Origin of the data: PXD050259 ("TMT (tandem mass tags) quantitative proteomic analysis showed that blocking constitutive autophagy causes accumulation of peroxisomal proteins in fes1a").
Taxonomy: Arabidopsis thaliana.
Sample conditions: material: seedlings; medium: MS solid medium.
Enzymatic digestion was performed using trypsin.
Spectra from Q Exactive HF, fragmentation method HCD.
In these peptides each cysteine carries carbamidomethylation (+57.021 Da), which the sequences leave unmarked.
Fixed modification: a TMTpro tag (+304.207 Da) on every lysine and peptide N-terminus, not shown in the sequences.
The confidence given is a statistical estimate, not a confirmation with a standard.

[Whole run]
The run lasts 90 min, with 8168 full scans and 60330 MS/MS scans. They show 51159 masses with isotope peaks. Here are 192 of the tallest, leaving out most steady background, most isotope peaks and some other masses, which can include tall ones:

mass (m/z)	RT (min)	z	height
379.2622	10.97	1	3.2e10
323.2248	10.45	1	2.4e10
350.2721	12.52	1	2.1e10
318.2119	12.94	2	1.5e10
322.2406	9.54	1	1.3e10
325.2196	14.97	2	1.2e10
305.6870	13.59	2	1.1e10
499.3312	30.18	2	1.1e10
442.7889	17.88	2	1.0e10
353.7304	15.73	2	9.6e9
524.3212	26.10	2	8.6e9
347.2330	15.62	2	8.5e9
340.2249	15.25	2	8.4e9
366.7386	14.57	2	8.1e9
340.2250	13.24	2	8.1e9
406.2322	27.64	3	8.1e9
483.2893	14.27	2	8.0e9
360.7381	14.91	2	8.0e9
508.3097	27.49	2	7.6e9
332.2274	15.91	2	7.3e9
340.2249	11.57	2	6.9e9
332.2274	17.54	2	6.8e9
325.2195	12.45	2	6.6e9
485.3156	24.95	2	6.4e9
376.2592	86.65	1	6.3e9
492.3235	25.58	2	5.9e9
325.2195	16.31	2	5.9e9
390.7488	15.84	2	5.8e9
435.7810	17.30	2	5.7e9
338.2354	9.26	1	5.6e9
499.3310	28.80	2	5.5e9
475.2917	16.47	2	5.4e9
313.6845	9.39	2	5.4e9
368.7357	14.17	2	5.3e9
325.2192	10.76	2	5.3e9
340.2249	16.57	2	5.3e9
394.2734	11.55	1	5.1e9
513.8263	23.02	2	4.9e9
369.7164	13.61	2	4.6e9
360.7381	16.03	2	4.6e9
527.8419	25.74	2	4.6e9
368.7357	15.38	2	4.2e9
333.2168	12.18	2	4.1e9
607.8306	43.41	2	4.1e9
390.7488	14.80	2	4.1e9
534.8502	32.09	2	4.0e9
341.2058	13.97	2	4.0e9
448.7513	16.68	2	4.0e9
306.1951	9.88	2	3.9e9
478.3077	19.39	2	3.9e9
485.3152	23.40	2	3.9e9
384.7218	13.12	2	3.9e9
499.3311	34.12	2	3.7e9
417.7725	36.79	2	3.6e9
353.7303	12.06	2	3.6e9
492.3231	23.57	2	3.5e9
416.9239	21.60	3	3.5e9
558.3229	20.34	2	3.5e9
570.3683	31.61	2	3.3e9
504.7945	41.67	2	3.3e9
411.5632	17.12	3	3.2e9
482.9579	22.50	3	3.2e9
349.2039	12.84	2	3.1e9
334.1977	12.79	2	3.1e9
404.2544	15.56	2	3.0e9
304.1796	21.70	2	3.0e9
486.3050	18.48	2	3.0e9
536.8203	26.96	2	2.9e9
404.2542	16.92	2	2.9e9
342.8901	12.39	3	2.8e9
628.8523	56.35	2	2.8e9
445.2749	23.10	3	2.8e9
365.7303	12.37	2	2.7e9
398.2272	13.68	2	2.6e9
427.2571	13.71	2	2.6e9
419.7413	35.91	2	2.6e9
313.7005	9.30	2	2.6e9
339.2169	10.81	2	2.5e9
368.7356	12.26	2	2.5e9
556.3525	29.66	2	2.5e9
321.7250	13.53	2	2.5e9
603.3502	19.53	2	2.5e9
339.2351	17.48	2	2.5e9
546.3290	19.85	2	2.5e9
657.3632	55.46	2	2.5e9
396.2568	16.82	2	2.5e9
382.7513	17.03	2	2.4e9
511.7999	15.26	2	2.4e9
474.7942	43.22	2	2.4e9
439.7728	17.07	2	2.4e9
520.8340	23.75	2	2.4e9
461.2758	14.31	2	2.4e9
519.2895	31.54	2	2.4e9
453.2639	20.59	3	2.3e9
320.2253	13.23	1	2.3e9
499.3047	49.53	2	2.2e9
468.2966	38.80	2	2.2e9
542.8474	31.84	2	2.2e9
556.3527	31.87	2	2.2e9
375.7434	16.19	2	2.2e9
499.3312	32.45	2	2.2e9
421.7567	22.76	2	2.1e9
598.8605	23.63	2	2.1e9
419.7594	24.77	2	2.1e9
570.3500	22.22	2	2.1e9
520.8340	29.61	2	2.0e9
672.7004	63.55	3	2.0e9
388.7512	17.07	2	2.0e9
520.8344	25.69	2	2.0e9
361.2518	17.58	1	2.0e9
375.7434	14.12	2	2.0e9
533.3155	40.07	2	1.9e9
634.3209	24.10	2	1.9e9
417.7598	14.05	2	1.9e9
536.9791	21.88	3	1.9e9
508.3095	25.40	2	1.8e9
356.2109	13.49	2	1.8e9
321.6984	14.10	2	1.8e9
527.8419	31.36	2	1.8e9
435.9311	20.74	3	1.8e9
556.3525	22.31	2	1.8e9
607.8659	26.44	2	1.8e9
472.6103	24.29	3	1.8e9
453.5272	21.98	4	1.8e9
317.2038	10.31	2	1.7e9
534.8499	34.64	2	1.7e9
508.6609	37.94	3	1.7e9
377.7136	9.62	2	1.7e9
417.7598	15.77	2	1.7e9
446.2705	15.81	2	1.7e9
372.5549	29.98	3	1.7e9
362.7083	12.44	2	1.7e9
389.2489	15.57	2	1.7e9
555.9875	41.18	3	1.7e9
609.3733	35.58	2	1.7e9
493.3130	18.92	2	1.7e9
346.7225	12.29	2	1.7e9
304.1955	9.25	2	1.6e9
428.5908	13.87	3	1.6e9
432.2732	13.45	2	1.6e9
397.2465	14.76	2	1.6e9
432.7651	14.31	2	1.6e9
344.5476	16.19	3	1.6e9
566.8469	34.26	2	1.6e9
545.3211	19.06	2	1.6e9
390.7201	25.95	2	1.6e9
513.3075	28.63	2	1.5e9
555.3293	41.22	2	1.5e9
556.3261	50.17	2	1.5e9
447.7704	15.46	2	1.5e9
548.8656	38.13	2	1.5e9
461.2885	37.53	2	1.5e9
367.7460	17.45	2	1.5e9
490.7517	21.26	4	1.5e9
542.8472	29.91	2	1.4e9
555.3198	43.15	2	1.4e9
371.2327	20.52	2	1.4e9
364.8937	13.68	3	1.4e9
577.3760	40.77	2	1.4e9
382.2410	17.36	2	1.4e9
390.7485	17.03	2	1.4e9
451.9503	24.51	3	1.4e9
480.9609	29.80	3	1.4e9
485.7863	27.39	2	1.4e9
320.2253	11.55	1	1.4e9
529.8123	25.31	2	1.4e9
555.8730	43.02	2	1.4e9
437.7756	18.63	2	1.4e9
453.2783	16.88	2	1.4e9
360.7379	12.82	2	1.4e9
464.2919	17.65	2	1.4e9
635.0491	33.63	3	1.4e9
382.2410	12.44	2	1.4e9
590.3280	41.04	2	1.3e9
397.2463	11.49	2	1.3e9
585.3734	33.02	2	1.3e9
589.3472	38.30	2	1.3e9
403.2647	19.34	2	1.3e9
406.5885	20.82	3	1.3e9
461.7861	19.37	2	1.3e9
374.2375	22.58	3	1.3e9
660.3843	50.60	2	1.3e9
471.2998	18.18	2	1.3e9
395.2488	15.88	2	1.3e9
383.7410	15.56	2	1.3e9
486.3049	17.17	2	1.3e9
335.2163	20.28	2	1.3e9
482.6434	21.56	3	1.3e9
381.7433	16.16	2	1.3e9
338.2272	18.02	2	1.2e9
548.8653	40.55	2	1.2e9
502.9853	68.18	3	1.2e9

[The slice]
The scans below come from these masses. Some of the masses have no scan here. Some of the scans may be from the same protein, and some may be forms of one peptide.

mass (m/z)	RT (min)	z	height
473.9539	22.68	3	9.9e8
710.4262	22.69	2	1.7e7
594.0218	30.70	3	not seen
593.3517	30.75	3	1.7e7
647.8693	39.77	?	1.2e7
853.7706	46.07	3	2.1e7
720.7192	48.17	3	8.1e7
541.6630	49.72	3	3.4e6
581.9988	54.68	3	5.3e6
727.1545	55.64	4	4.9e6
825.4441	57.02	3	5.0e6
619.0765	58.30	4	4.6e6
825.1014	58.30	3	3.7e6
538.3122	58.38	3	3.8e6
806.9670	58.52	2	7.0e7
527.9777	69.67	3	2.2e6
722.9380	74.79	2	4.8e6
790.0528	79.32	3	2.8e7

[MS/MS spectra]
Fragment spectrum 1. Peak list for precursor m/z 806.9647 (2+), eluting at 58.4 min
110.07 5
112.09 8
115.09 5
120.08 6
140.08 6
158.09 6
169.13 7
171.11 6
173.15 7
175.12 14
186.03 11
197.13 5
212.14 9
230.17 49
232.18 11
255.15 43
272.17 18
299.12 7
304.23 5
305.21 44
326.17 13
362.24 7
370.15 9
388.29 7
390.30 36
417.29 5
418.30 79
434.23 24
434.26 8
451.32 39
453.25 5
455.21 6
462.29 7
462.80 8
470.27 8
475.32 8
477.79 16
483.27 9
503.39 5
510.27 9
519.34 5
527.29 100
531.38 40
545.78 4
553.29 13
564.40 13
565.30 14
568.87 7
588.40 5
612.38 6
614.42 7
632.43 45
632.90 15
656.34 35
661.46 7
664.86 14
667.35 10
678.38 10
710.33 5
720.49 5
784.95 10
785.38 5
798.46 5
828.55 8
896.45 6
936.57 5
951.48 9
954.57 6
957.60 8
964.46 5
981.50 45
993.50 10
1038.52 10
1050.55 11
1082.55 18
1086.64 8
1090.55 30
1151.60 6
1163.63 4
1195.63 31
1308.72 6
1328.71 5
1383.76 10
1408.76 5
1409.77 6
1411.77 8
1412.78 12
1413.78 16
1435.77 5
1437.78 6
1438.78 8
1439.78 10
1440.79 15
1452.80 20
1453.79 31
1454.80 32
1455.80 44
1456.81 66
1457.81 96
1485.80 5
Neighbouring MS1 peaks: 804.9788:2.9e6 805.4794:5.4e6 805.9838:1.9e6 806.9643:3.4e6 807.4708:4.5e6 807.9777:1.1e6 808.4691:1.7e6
Fragment matches:
- y(1), 175.12
- y(2), 272.17
- y(4), 470.27
- y(5), 527.29
- y(6), 656.34
- y(7), 785.38
- y(9), 981.50
- y(10), 1082.55
- y(11), 1195.63
- b(1), 418.30
- b(2), 531.38
- b(3), 632.43
- b(5), 828.55
- b(6), 957.60
- b(7), 1086.64
- y(1)-17, 158.09
- y(2)-17, 255.15
- y(4)-17, 453.25
- y(5)-17, 510.27
- b(3)-18, 614.42
- a(1), 390.30
- a(2), 503.39
- precursor-17^2, 798.46
- internal-PVE, 326.17
- internal-PVEE, 455.21
- imm(R-17), 112.09
- intact tag, 305.21
Sequences that fit:
  LLTPVEEGPTPR (99%)
Protein: Thiohydroximate-O-sulfate sulfur/sulfate-lyase (nitrile-forming) NSP1 (NSP1, Q9SDM9) (or a close relative)

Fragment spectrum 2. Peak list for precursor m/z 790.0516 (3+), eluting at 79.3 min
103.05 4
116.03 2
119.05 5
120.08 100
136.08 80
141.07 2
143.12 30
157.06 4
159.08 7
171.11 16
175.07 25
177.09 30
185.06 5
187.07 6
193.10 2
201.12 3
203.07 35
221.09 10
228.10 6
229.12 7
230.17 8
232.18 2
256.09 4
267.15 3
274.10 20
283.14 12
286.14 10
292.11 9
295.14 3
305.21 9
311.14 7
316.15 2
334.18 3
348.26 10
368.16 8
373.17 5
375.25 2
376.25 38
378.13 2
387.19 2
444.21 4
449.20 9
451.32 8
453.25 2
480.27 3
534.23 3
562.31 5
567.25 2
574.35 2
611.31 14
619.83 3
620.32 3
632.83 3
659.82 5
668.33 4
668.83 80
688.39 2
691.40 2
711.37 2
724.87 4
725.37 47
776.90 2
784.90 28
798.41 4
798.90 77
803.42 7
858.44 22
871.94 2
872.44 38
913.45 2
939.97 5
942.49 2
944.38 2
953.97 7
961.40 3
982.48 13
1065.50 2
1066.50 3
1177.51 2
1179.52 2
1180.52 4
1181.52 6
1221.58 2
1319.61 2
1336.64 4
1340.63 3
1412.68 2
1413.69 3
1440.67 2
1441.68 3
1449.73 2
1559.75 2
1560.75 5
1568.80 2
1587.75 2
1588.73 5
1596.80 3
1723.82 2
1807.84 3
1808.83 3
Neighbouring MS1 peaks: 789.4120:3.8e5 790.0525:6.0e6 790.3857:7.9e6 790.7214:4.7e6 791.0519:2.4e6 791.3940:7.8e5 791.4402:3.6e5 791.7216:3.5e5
Fragment matches:
- y(2), 177.09
- y(3), 292.11
- b(1), 376.25
- b(3), 574.35
- b(4), 688.39
- b(5), 803.42
- b(6)^2, 480.27
- b(8)^2, 611.31
- b(9), 1336.64
- b(9)^2, 668.83
- b(10), 1449.73
- b(10)^2, 725.37
- b(11), 1596.80
- b(11)^2, 798.90
- b(12)^2, 872.44
- b(13)^2, 953.97
- b(14)^2, 982.48
- y(2)-18, 159.08
- y(3)-18, 274.10
- y(4)-18, 387.19
- y(5)-18, 444.21
- b(6)-17, 942.49
- b(9)-17, 1319.61
- b(9)-18^2, 659.82
- a(1), 348.26
- a(11), 1568.80
- internal-GI-28, 143.12
- internal-GI, 171.11
- internal-DS-28, 175.07
- internal-DS-18, 185.06
- internal-YG-28, 193.10
- internal-DL-28, 201.12
- internal-DS, 203.07
- internal-YG, 221.09
- internal-DL, 229.12
- internal-FF-28, 267.15
- internal-FY-28, 283.14
- internal-GID, 286.14
- internal-FF, 295.14
- internal-FY, 311.14
- internal-IDS, 316.15
- internal-YGI, 334.18
- internal-FYG, 368.16
- internal-GIDS, 373.17
- internal-FDD, 378.13
- internal-YGID, 449.20
- internal-DRFD, 534.23
- imm(F), 120.08
- imm(Y), 136.08
- intact tag, 305.21
Sequences that fit:
  APTNDRFDDLFFYGIDSA (99%)
Protein: Thiohydroximate-O-sulfate sulfur/sulfate-lyase (nitrile-forming) NSP1 (NSP1, Q9SDM9) (or a close relative)

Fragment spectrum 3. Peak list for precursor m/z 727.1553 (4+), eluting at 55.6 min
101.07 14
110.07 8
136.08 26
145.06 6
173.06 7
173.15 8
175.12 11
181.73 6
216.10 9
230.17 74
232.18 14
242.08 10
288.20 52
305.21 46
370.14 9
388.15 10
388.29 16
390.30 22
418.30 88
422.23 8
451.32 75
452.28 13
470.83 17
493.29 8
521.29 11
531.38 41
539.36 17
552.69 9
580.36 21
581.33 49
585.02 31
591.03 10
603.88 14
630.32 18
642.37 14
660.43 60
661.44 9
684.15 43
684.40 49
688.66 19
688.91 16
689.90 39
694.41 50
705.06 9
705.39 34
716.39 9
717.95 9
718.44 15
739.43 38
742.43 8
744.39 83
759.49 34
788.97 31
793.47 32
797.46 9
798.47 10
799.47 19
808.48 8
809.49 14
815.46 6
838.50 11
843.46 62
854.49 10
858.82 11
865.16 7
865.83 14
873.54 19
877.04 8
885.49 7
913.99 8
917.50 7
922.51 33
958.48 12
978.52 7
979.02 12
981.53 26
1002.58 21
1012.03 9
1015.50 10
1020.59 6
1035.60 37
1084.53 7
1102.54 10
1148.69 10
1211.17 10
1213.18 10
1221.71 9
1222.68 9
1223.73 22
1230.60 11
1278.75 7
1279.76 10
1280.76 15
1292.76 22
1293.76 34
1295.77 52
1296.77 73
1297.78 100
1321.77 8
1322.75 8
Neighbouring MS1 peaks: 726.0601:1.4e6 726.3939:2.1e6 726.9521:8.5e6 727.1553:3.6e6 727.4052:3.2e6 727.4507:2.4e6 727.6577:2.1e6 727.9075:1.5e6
Fragment matches:
- y(1), 451.32
- y(3)^2, 470.83
- y(4)^2, 539.36
- y(5)^2, 603.88
- y(6), 1321.77
- y(7)^2, 689.90
- y(8)^2, 739.43
- y(8)^3, 493.29
- y(9)^2, 788.97
- y(10)^2, 838.50
- b(1), 452.28
- b(2), 581.33
- b(3), 744.39
- b(4), 843.46
- b(5), 958.48
- b(6), 1015.50
- b(7), 1102.54
- b(8), 1230.60
- b(7)-18, 1084.53
- a(3), 716.39
- a(4), 815.46
- internal-N(+0.98)GSQ, 388.15
- imm(Q), 101.07
- imm(H), 110.07
- imm(Y), 136.08
- intact tag, 305.21
Sequences that fit:
  FEYVN(+0.98)GSQVVVGDEHGKK (99%)
Protein: Thiohydroximate-O-sulfate sulfur/sulfate-lyase (nitrile-forming) NSP1 (NSP1, Q9SDM9) (or a close relative)

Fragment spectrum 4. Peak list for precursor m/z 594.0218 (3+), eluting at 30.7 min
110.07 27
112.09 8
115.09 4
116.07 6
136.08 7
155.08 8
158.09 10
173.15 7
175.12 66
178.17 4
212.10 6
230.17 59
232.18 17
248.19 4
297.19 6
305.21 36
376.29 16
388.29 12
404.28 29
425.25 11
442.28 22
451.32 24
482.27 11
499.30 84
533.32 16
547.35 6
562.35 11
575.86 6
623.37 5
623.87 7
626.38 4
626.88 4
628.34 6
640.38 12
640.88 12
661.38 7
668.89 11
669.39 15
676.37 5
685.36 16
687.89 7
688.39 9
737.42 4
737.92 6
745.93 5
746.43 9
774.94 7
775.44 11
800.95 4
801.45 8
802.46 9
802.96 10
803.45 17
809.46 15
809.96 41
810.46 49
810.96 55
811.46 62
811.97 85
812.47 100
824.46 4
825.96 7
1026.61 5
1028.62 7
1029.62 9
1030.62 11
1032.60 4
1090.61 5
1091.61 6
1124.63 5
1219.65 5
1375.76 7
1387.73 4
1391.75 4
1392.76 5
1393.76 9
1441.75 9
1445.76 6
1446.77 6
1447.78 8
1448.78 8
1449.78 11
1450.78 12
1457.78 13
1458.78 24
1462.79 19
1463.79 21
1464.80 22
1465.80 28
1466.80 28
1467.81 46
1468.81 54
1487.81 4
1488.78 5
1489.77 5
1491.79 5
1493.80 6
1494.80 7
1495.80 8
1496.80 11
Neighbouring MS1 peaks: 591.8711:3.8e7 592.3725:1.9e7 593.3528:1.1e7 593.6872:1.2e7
Fragment matches:
- y(1), 175.12
- y(4), 442.28
- y(5), 499.30
- y(6), 628.34
- y(7), 685.36
- y(9)^2, 623.37
- y(10)^2, 687.89
- b(1), 404.28
- b(2), 533.32
- b(3), 661.38
- b(4)^2, 547.35
- b(5)^2, 575.86
- b(6)^2, 640.38
- b(7)^2, 668.89
- b(9)^2, 745.93
- y(1)-17, 158.09
- y(4)-17, 425.25
- y(5)-17, 482.27
- a(1), 376.29
- internal-GPG, 212.10
- imm(R-17), 112.09
- intact tag, 305.21
- y(9)^2 M+1, 623.87
- b(6)^2 M+1, 640.88
- b(7)^2 M+1, 669.39
- y(10)^2 M+1, 688.39
- b(9)^2 M+1, 746.43
Sequences that fit:
  VEQKGEGPGLR with an M+2 precursor (99%)
Protein: Thiohydroximate-O-sulfate sulfur/sulfate-lyase (nitrile-forming) NSP1 (NSP1, Q9SDM9)

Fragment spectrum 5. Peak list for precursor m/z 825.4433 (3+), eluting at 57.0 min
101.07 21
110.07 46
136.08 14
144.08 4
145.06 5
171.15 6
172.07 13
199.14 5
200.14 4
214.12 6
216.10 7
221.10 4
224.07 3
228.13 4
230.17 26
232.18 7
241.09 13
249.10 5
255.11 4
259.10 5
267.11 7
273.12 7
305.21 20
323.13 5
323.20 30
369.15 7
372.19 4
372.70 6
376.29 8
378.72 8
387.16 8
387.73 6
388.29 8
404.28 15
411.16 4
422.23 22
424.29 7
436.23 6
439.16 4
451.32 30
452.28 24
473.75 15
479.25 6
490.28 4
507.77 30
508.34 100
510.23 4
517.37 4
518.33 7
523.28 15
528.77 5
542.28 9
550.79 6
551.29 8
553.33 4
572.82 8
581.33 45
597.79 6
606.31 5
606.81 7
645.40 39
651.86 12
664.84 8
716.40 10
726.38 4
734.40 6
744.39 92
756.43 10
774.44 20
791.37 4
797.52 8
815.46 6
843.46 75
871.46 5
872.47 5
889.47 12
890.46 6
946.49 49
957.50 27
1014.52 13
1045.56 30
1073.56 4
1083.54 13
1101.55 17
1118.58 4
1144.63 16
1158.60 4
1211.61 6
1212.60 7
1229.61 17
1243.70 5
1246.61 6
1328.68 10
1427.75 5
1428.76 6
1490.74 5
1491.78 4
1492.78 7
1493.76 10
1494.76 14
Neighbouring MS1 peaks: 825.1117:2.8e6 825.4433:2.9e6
Fragment matches:
- y(1), 451.32
- y(2), 508.34
- y(3), 645.40
- y(3)^2, 323.20
- y(4), 774.44
- y(4)^2, 387.73
- y(5), 889.47
- y(6), 946.49
- y(6)^2, 473.75
- y(7), 1045.56
- y(7)^2, 523.28
- y(8), 1144.63
- y(8)^2, 572.82
- y(9), 1243.70
- b(1), 452.28
- b(2), 581.33
- b(3), 744.39
- b(4), 843.46
- b(5), 957.50
- b(6), 1014.52
- b(7), 1101.55
- b(8), 1229.61
- b(9), 1328.68
- b(10), 1427.75
- y(4)-18, 756.43
- y(4)-18^2, 378.72
- y(5)-18, 871.46
- y(5)-18^2, 436.23
- b(3)-18, 726.38
- b(7)-18, 1083.54
- b(8)-18, 1211.61
- a(1), 424.29
- a(2), 553.33
- a(3), 716.40
- a(4), 815.46
- a(7), 1073.56
- internal-NG-28, 144.08
- internal-GS, 145.06
- internal-VV-28, 171.15
- internal-NG, 172.07
- internal-VV, 199.14
- internal-QV-28, 200.14
- internal-VN, 214.12
- internal-SQ, 216.10
- internal-QV, 228.13
- internal-NGS-18, 241.09
- internal-EH-18, 249.10
- internal-GSQ-18, 255.11
- internal-NGS, 259.10
- internal-EH, 267.11
- internal-GSQ, 273.12
- internal-GSQV, 372.19
- internal-NGSQ, 387.16
- internal-GDEH, 439.16
- imm(Q), 101.07
- imm(H), 110.07
- imm(Y), 136.08
- intact tag, 305.21
- y(5)-18 M+1, 872.47
- b(8)-18 M+1, 1212.60
- b(10) M+1, 1428.76
Sequences that fit:
  FEYVNGSQVVVGDEHGK with an M+2 precursor (99%)
Protein: Thiohydroximate-O-sulfate sulfur/sulfate-lyase (nitrile-forming) NSP1 (NSP1, Q9SDM9) (or a close relative)

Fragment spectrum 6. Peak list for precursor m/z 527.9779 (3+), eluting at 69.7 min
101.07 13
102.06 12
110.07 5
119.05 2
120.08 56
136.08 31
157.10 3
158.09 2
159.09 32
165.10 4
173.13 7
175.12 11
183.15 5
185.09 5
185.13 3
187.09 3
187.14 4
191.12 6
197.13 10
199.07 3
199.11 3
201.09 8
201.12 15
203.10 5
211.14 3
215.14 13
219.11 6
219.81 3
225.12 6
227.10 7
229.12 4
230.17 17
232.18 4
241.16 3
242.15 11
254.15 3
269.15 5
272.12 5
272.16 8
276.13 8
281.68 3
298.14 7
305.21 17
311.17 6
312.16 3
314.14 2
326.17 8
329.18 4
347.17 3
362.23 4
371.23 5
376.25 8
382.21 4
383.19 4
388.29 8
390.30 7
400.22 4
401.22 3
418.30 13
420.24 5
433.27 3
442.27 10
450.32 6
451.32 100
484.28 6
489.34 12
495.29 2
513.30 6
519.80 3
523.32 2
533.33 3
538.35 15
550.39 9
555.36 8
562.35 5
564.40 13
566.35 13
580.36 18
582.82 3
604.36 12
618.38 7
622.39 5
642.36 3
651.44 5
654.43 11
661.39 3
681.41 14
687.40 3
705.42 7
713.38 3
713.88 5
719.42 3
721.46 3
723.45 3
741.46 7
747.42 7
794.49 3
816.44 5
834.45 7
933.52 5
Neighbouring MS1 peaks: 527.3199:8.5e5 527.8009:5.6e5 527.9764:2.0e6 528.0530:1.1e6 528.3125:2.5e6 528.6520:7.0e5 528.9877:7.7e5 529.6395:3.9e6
Fragment matches: -
Sequences that fit: no peptide assigned

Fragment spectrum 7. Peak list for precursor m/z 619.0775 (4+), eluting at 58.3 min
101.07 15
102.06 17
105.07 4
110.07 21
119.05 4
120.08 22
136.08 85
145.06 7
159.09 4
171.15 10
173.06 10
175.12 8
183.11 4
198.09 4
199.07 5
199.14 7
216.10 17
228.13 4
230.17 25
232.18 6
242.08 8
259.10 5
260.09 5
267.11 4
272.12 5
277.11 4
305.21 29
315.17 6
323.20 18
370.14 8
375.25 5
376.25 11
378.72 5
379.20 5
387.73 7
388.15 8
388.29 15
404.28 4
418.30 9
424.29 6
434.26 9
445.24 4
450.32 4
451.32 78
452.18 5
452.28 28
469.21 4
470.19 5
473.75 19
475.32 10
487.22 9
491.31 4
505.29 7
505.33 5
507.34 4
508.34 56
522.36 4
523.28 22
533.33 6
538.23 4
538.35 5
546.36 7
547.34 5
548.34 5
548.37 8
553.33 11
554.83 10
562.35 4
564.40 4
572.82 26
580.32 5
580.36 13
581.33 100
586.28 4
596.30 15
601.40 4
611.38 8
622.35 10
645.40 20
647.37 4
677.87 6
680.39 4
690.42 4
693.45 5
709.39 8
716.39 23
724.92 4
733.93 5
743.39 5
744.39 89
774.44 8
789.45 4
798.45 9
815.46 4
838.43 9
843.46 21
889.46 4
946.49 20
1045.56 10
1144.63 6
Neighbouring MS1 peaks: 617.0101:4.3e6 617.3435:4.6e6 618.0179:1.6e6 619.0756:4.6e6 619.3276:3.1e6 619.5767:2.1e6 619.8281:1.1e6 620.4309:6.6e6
Compared with scan 3, this peptide measures about 432.31 Da lighter. Recurring here: that scan's b(1), b(2), b(3), b(4) and y(1). Shifted by that mass, divided by the ion's charge: that scan's y(4)^2 to 323.20 (y(3)^2 here), y(5)^2 to 387.73 (y(4)^2 here), y(6) to 889.46 (y(5) here), y(7)^2 to 473.75 (y(6)^2 here), y(8)^2 to 523.28 (y(7)^2 here).
Fragment matches:
- y(1), 451.32
- y(2), 508.34
- y(3), 645.40
- y(3)^2, 323.20
- y(4), 774.44
- y(4)^2, 387.73
- y(5), 889.46
- y(5)^2, 445.24
- y(6), 946.49
- y(6)^2, 473.75
- y(7), 1045.56
- y(7)^2, 523.28
- y(8), 1144.63
- y(8)^2, 572.82
- y(9)^2, 622.35
- b(1), 452.28
- b(2), 581.33
- b(3), 744.39
- b(4), 843.46
- y(2)-17, 491.31
- y(4)-18^2, 378.72
- y(10)-17^2, 677.87
- a(1), 424.29
- a(2), 553.33
- a(3), 716.39
- a(4), 815.46
- internal-GS, 145.06
- internal-VV-28, 171.15
- internal-N(+0.98)G, 173.06
- internal-SQ-18, 198.09
- internal-VV, 199.14
- internal-SQ, 216.10
- internal-QV, 228.13
- internal-N(+0.98)GS-18, 242.08
- internal-N(+0.98)GS, 260.09
- internal-EH, 267.11
- internal-VN(+0.98)G, 272.12
- internal-SQV, 315.17
- internal-N(+0.98)GSQ, 388.15
- imm(Q), 101.07
- imm(E), 102.06
- imm(H), 110.07
- imm(F), 120.08
- imm(Y), 136.08
- intact tag, 305.21
Sequences that fit:
  FEYVN(+0.98)GSQVVVGDEHGK (80%)
  FEYVNGSQ(+0.98)VVVGDEHGK (5%)
Protein: Thiohydroximate-O-sulfate sulfur/sulfate-lyase (nitrile-forming) NSP1 (NSP1, Q9SDM9) (or a close relative)

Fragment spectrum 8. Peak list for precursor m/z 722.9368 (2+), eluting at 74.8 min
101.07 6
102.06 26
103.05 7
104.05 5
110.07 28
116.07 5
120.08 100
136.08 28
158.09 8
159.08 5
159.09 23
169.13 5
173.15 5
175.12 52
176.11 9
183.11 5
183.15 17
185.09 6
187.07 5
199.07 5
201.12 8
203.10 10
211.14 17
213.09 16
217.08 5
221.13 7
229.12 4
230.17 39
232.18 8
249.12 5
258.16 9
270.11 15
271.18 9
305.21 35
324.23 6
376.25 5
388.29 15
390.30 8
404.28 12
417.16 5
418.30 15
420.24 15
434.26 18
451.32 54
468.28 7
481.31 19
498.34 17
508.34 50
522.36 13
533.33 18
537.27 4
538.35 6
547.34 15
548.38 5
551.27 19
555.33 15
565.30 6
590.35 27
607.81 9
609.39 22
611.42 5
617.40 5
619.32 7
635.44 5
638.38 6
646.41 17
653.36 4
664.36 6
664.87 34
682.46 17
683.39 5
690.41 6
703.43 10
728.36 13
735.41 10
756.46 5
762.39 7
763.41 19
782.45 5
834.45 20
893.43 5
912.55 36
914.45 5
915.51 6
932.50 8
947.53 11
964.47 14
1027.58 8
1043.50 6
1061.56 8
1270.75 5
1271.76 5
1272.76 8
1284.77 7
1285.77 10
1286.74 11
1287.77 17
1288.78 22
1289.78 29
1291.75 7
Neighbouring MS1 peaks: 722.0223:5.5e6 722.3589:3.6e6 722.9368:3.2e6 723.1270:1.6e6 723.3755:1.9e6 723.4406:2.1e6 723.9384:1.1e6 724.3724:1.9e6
Fragment matches:
- y(1), 175.12
- y(4), 498.34
- y(5), 611.42
- y(6), 682.46
- y(8), 912.55
- y(9), 1027.58
- b(1), 418.30
- b(2), 533.33
- b(4), 763.41
- b(5), 834.45
- b(6), 947.53
- b(9), 1270.75
- y(1)-17, 158.09
- y(2)-17, 271.18
- y(4)-17, 481.31
- a(1), 390.30
- imm(E), 102.06
- intact tag, 305.21
- b(9) M+1, 1271.76
Sequences that fit:
  IDTEALPLIR (99%)
Protein: Nuclear pore complex protein NUP96 (NUP96, Q8LLD0)

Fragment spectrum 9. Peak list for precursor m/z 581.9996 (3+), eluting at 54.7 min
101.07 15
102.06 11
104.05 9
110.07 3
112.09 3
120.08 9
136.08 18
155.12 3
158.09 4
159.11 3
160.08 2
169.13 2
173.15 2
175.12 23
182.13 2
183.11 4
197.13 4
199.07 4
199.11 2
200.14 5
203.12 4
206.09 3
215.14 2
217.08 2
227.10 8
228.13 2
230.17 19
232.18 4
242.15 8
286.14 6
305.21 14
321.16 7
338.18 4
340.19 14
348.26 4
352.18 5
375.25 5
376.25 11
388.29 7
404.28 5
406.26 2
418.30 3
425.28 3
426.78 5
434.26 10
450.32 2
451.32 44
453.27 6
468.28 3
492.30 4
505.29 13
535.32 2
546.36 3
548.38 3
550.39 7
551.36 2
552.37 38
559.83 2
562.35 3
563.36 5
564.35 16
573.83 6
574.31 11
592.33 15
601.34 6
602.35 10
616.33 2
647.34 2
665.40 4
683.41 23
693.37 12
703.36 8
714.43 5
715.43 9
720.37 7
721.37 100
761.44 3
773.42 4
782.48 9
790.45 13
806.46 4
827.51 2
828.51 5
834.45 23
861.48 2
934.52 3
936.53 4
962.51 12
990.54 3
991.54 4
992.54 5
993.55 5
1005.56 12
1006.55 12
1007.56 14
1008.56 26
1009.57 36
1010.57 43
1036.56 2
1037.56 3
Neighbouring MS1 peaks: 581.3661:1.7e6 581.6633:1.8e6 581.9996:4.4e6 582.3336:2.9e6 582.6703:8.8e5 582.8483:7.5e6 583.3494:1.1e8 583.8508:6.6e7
Fragment matches:
- y(1), 451.32
- y(2), 552.37
- y(3), 683.41
- y(4), 782.48
- b(1), 434.26
- b(2), 505.29
- b(3), 592.33
- b(4), 721.37
- b(5), 834.45
- b(6), 962.51
- y(3)-18, 665.40
- b(3)-18, 574.31
- b(4)-18, 703.36
- a(1), 406.26
- a(4), 693.37
- a(5), 806.46
- a(6), 934.52
- imm(Q), 101.07
- imm(E), 102.06
- imm(M), 104.05
- intact tag, 305.21
Sequences that fit:
  EASEIQVMTK (99%)
Protein: Sugar transporter ERD6-like 17 (SFP1, Q94CI7)

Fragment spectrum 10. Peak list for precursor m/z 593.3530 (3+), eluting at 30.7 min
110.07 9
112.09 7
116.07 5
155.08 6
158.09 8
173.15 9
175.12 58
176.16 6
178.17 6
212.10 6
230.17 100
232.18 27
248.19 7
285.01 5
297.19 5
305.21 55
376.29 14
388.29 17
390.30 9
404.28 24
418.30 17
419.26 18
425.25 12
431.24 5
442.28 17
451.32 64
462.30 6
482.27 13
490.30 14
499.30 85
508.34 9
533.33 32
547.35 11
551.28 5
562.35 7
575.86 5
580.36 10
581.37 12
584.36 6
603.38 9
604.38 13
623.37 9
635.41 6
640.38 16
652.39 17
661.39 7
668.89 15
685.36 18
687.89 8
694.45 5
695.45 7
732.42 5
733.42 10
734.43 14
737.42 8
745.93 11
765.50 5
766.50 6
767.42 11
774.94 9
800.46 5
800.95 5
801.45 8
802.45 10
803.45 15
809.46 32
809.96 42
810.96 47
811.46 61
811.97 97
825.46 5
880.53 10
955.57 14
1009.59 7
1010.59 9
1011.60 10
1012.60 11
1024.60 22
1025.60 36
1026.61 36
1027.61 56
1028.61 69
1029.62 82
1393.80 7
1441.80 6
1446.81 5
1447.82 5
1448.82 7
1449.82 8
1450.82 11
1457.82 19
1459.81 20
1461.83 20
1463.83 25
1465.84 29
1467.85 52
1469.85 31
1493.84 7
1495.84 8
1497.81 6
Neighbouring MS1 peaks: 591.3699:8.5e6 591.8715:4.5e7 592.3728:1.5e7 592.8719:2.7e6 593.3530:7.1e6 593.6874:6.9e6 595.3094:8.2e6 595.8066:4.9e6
Fragment matches:
- y(1), 175.12
- y(4), 442.28
- y(5), 499.30
- y(7), 685.36
- y(9)^2, 623.37
- y(10)^2, 687.89
- b(1), 404.28
- b(2), 533.33
- b(3), 661.39
- b(4)^2, 547.35
- b(5)^2, 575.86
- b(6)^2, 640.38
- b(7)^2, 668.89
- b(9)^2, 745.93
- y(1)-17, 158.09
- y(4)-17, 425.25
- y(5)-17, 482.27
- a(1), 376.29
- internal-GPG, 212.10
- imm(R-17), 112.09
- intact tag, 305.21
Sequences that fit:
  VEQKGEGPGLR (99%)
Protein: Thiohydroximate-O-sulfate sulfur/sulfate-lyase (nitrile-forming) NSP1 (NSP1, Q9SDM9)

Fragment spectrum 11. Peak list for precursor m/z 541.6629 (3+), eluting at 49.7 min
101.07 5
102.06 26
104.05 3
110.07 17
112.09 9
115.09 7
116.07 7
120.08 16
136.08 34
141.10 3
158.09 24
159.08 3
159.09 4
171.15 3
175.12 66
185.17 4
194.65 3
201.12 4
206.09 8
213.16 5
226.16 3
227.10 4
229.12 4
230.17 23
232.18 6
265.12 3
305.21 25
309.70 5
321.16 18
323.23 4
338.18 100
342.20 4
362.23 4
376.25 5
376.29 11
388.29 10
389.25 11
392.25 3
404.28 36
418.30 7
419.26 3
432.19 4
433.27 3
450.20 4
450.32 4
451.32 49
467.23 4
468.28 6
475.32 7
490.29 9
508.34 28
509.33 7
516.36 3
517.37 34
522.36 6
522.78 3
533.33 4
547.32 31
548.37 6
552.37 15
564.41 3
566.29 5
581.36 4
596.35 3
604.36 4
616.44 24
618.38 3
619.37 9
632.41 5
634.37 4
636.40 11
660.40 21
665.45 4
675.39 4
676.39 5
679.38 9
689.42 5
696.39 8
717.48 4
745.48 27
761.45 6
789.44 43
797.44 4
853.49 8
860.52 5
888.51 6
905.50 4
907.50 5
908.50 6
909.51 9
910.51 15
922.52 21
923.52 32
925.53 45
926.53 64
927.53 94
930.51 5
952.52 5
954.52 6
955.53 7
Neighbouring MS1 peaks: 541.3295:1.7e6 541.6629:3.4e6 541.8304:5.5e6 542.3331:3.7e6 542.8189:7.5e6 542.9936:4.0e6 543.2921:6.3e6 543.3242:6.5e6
Fragment matches:
- y(1), 451.32
- y(1)^2, 226.16
- y(2), 508.34
- y(3), 636.40
- b(1), 362.23
- b(2), 419.26
- b(3), 490.29
- b(4), 547.32
- b(5), 660.40
- b(6), 789.44
- b(7), 888.51
- y(3)-17, 619.37
- a(5), 632.41
- a(6), 761.45
- a(7), 860.52
- imm(Q), 101.07
- imm(E), 102.06
- intact tag, 305.21
Sequences that fit:
  GGAGLEVVQGK (99%)
Protein: Thiohydroximate-O-sulfate sulfur/sulfate-lyase (nitrile-forming) NSP1 (NSP1, Q9SDM9) (or a close relative)

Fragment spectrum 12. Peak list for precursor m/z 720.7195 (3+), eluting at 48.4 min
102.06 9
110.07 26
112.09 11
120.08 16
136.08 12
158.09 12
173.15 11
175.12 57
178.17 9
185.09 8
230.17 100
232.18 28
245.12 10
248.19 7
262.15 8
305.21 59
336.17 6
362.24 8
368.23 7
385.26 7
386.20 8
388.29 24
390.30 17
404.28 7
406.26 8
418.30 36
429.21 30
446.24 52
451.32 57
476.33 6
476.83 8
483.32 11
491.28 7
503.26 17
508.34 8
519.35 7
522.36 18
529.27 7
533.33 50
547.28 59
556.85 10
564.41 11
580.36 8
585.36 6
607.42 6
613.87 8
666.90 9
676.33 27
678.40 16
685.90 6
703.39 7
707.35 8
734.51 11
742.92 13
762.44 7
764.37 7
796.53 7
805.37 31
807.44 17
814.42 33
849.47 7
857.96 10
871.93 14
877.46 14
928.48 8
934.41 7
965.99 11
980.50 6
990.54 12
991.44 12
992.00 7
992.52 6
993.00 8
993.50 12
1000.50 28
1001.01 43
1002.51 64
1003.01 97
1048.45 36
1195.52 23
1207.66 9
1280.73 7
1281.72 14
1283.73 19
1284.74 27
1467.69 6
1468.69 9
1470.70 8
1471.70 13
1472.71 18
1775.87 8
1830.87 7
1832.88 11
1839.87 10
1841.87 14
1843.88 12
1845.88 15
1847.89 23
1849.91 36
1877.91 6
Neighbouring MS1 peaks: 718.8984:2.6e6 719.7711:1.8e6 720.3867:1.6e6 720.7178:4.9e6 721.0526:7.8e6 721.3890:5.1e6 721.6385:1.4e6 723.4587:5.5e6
Fragment matches:
- y(1), 175.12
- y(2), 262.15
- y(4), 446.24
- y(5), 547.28
- y(6), 676.33
- y(7), 805.37
- y(8), 934.41
- y(9), 991.44
- y(10), 1048.45
- y(11), 1195.52
- y(12)^2, 814.42
- y(13)^2, 871.93
- b(1), 418.30
- b(2), 533.33
- b(3)^2, 483.32
- b(4)^2, 556.85
- b(5)^2, 585.36
- b(6)^2, 613.87
- b(7)^2, 678.40
- b(8)^2, 742.92
- b(9)^2, 807.44
- b(10)^2, 857.96
- y(1)-17, 158.09
- y(2)-17, 245.12
- y(4)-17, 429.21
- y(5)-18, 529.27
- a(1), 390.30
- imm(E), 102.06
- imm(R-17), 112.09
- imm(F), 120.08
- intact tag, 305.21
Sequences that fit:
  LDKFGGEEETPSSR (99%)
Protein: Thiohydroximate-O-sulfate sulfur/sulfate-lyase (nitrile-forming) NSP1 (NSP1, Q9SDM9) (or a close relative)
Another precursor seems to contribute: GESEGLLK, 2+, precursor 720.93. Ions: y(1) 451.32, b(2) 491.28, y(2) 564.41, b(4) 707.35, y(4) 734.51, b(5) 764.37, b(6) 877.46, b(7) 990.54

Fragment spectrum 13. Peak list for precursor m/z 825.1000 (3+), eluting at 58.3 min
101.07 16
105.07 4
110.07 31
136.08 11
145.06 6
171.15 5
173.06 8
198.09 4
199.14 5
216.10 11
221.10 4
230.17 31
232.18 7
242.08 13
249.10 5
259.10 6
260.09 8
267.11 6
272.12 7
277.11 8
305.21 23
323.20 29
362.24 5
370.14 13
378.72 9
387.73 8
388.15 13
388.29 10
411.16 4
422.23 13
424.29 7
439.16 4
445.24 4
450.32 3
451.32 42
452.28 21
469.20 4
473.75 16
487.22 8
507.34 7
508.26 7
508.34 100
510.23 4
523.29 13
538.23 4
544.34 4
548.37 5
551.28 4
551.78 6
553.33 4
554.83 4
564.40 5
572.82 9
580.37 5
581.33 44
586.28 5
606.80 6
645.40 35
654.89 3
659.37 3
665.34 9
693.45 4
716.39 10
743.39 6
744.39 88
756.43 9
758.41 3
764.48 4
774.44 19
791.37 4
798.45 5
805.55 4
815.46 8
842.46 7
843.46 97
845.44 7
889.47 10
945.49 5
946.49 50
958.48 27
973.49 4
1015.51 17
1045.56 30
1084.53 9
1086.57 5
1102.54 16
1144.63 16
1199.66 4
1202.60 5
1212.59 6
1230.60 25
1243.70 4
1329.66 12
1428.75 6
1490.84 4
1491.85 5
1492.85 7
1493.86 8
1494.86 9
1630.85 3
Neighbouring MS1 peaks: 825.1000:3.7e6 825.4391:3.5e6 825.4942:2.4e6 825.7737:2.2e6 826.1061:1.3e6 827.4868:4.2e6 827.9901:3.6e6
Compared with scan 3, this peptide measures about 432.31 Da lighter. The peaks in common include that scan's b(2), b(3), b(4), b(5), b(6), b(7), b(8) and y(1). Shifted by that mass, divided by the ion's charge: that scan's y(4)^2 to 323.20 (y(3)^2 here), y(5)^2 to 387.73 (y(4)^2 here), y(6) to 889.47 (y(5) here), y(7)^2 to 473.75 (y(6)^2 here), y(8)^2 to 523.29 (y(7)^2 here).
Fragment matches:
- y(1), 451.32
- y(2), 508.34
- y(3), 645.40
- y(3)^2, 323.20
- y(4), 774.44
- y(4)^2, 387.73
- y(5), 889.47
- y(5)^2, 445.24
- y(6), 946.49
- y(6)^2, 473.75
- y(7), 1045.56
- y(7)^2, 523.29
- y(8), 1144.63
- y(8)^2, 572.82
- y(9), 1243.70
- y(12)^2, 758.41
- y(13), 1630.85
- b(1), 452.28
- b(2), 581.33
- b(3), 744.39
- b(4), 843.46
- b(5), 958.48
- b(6), 1015.51
- b(7), 1102.54
- b(8), 1230.60
- b(9), 1329.66
- y(4)-18, 756.43
- y(4)-18^2, 378.72
- b(7)-18, 1084.53
- b(8)-18, 1212.59
- a(1), 424.29
- a(2), 553.33
- a(3), 716.39
- a(4), 815.46
- a(8), 1202.60
- internal-GS, 145.06
- internal-VV-28, 171.15
- internal-N(+0.98)G, 173.06
- internal-SQ-18, 198.09
- internal-VV, 199.14
- internal-SQ, 216.10
- internal-N(+0.98)GS-18, 242.08
- internal-EH-18, 249.10
- internal-N(+0.98)GS, 260.09
- internal-EH, 267.11
- internal-VN(+0.98)G, 272.12
- internal-N(+0.98)GSQ, 388.15
- internal-GDEH, 439.16
- imm(Q), 101.07
- imm(H), 110.07
- imm(Y), 136.08
- intact tag, 305.21
Sequences that fit:
  FEYVN(+0.98)GSQVVVGDEHGK (99%)
Protein: Thiohydroximate-O-sulfate sulfur/sulfate-lyase (nitrile-forming) NSP1 (NSP1, Q9SDM9) (or a close relative)

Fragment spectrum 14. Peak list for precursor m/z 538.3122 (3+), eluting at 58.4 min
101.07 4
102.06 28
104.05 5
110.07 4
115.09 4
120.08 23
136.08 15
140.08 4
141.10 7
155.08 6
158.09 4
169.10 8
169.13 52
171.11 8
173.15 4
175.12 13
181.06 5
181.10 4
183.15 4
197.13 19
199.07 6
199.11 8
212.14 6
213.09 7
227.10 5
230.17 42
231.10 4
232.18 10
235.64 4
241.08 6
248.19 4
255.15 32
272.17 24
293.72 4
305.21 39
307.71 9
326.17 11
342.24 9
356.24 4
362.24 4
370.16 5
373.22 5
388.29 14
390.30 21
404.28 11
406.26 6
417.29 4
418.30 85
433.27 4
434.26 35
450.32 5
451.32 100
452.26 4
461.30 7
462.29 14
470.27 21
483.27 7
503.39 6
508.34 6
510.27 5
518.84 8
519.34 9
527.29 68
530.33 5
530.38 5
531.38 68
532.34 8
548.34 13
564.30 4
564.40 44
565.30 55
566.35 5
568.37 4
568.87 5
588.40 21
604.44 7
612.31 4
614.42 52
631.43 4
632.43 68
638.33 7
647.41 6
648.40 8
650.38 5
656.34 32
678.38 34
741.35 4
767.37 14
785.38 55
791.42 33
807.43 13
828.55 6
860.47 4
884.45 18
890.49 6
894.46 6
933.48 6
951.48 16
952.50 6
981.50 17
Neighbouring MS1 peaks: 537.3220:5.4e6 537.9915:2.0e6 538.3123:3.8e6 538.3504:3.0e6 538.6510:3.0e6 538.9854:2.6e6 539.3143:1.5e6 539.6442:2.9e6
The same neutral mass as scan 1, in a different charge state and at about the same time. Shared peaks include scan 1's b(5), y(1), y(2), y(4), y(5), y(6), y(7) and y(9).
Fragment matches:
- y(1), 175.12
- y(2), 272.17
- y(3), 373.22
- y(4), 470.27
- y(4)^2, 235.64
- y(5), 527.29
- y(6), 656.34
- y(7), 785.38
- y(8), 884.45
- y(9), 981.50
- b(1), 418.30
- b(2), 531.38
- b(3), 632.43
- b(5), 828.55
- y(1)-17, 158.09
- y(2)-17, 255.15
- y(4)-18, 452.26
- y(5)-17, 510.27
- y(6)-18, 638.33
- y(7)-18, 767.37
- b(3)-18, 614.42
- a(1), 390.30
- a(2), 503.39
- a(3), 604.44
- internal-GP, 155.08
- internal-PV-28, 169.13
- internal-TP-28, 171.11
- internal-TP-18, 181.10
- internal-PV, 197.13
- internal-TP, 199.11
- internal-PVE, 326.17
- imm(E), 102.06
- intact tag, 305.21
Sequences that fit:
  LLTPVEEGPTPR (99%)
Protein: Thiohydroximate-O-sulfate sulfur/sulfate-lyase (nitrile-forming) NSP1 (NSP1, Q9SDM9) (or a close relative)
Another precursor seems to contribute: EMIESGVIK, 3+, precursor 538.65. Ions: y(1) 451.32, y(2) 564.40, b(2) 565.30, b(3) 678.38, b(4) 807.43, b(5) 894.46, b(6) 951.48

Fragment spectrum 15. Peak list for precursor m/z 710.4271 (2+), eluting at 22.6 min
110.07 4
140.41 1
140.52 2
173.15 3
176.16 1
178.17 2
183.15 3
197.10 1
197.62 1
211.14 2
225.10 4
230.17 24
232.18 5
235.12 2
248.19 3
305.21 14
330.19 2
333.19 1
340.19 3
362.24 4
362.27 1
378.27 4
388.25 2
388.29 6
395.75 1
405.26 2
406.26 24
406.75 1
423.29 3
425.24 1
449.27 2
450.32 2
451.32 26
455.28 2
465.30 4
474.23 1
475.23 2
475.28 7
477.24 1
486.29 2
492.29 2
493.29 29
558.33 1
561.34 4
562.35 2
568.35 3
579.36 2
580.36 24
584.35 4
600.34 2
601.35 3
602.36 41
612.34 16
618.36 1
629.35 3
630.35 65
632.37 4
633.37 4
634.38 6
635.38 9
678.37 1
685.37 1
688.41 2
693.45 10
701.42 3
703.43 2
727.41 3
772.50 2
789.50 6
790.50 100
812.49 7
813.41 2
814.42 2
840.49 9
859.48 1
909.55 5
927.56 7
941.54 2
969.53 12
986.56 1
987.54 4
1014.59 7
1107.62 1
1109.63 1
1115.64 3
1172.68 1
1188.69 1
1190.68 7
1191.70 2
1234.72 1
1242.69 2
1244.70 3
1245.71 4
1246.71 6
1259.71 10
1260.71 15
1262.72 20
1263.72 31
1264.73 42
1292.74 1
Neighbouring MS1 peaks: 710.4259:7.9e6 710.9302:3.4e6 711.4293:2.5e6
Fragment matches:
- y(1), 451.32
- y(2), 580.36
- y(3), 693.45
- y(4), 790.50
- y(4)^2, 395.75
- y(5), 927.56
- y(6), 1014.59
- b(1), 406.26
- b(2), 493.29
- b(3), 630.35
- b(4), 727.41
- b(5), 840.49
- b(6), 969.53
- y(2)-18, 562.35
- y(5)-18, 909.55
- y(5)-18^2, 455.28
- b(2)-18, 475.28
- b(3)-18, 612.34
- a(1), 378.27
- a(2), 465.30
- a(3), 602.36
- a(5), 812.49
- a(6), 941.54
- precursor-18^2, 701.42
- internal-PI-28, 183.15
- internal-SH-28, 197.10
- internal-PI, 211.14
- internal-SH, 225.10
- internal-HP, 235.12
- internal-PIE, 340.19
- imm(H), 110.07
- intact tag, 305.21
Sequences that fit:
  TSHPIEK (99%)
Protein: Thiohydroximate-O-sulfate sulfur/sulfate-lyase (nitrile-forming) NSP1 (NSP1, Q9SDM9)

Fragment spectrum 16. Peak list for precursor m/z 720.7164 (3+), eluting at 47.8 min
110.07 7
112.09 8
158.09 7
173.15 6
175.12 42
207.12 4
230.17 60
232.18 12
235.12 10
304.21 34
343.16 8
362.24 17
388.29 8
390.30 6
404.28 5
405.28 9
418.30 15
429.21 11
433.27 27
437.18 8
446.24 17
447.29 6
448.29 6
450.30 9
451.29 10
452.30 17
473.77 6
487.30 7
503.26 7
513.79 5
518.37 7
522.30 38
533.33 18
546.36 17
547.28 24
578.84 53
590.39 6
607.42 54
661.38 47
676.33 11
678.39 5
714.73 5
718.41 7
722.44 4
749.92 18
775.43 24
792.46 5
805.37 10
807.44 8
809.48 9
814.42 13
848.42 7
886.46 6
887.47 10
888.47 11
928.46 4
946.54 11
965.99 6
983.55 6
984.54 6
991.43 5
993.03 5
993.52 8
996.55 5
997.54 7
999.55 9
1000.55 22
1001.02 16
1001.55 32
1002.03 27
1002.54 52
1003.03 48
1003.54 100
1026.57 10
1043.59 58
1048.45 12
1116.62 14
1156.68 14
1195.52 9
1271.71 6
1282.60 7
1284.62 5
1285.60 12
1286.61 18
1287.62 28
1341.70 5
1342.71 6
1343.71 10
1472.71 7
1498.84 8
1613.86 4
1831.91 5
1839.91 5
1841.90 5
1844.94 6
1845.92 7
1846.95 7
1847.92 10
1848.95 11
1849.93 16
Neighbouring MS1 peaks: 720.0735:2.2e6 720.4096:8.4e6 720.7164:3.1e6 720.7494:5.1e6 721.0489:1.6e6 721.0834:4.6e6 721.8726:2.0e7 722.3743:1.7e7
The same precursor as scan 12. The peaks in common include scan 12's y(4), y(5), y(6), y(7), y(9), y(10), y(11) and y(12)^2.
Fragment matches:
- y(1), 175.12
- y(4), 446.24
- y(5), 547.28
- y(6), 676.33
- y(7), 805.37
- y(9), 991.43
- y(10), 1048.45
- y(11), 1195.52
- y(12)^2, 814.42
- b(1), 418.30
- b(2), 533.33
- b(7)^2, 678.39
- b(9), 1613.86
- b(9)^2, 807.44
- b(13)^2, 993.52
- y(1)-17, 158.09
- y(4)-17, 429.21
- a(1), 390.30
- imm(R-17), 112.09
Sequences that fit:
  LDKFGGEEETPSSR (99%)
Protein: Thiohydroximate-O-sulfate sulfur/sulfate-lyase (nitrile-forming) NSP1 (NSP1, Q9SDM9) (or a close relative)
Another precursor seems to contribute: GALDGGLDIPHSDKR, 3+, precursor 720.41. Ions: b(2) 433.27, b(3) 546.36, y(2) 607.42, b(4) 661.38, b(5) 718.41, y(3) 722.44, b(6) 775.43, y(4) 809.48, y(5) 946.54, b(8) 1003.54, y(6) 1043.59, b(9) 1116.62, y(7) 1156.68

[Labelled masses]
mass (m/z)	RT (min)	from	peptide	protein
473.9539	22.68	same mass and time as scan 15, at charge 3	TSHPIEK	NSP1
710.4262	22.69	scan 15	TSHPIEK	NSP1
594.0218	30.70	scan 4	VEQKGEGPGLR with an M+2 precursor	NSP1
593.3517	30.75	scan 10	VEQKGEGPGLR	NSP1
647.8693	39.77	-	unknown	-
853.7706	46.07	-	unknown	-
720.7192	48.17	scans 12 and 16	LDKFGGEEETPSSR	NSP1 (or a close relative)
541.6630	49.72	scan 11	GGAGLEVVQGK	NSP1 (or a close relative)
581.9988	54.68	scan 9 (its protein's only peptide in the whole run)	EASEIQVMTK	SFP1 (rests on one peptide)
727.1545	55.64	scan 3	FEYVN(+0.98)GSQVVVGDEHGKK	NSP1 (or a close relative)
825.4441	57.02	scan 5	FEYVNGSQVVVGDEHGK with an M+2 precursor	NSP1 (or a close relative)
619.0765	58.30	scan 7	FEYVN(+0.98)GSQVVVGDEHGK (uncertain)	NSP1 (or a close relative)
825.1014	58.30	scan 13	FEYVN(+0.98)GSQVVVGDEHGK	NSP1 (or a close relative)
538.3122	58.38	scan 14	LLTPVEEGPTPR	NSP1 (or a close relative)
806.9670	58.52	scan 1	LLTPVEEGPTPR	NSP1 (or a close relative)
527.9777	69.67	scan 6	unknown	-
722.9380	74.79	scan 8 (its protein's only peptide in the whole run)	IDTEALPLIR	NUP96 (rests on one peptide)
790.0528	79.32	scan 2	APTNDRFDDLFFYGIDSA	NSP1 (or a close relative)

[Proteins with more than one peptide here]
- Scans 1, 2, 3, 4, 5, 7, 10, 11, 12, 13, 14, 15 and 16: 8 peptides of Thiohydroximate-O-sulfate sulfur/sulfate-lyase (nitrile-forming) NSP1 (NSP1, Q9SDM9). These scans cover residues 41-58, 104-110, 156-166, 258-269, 320-330, 417-430 and 453-470 of its 470 residues. 6 of the peptides could also come from a close relative.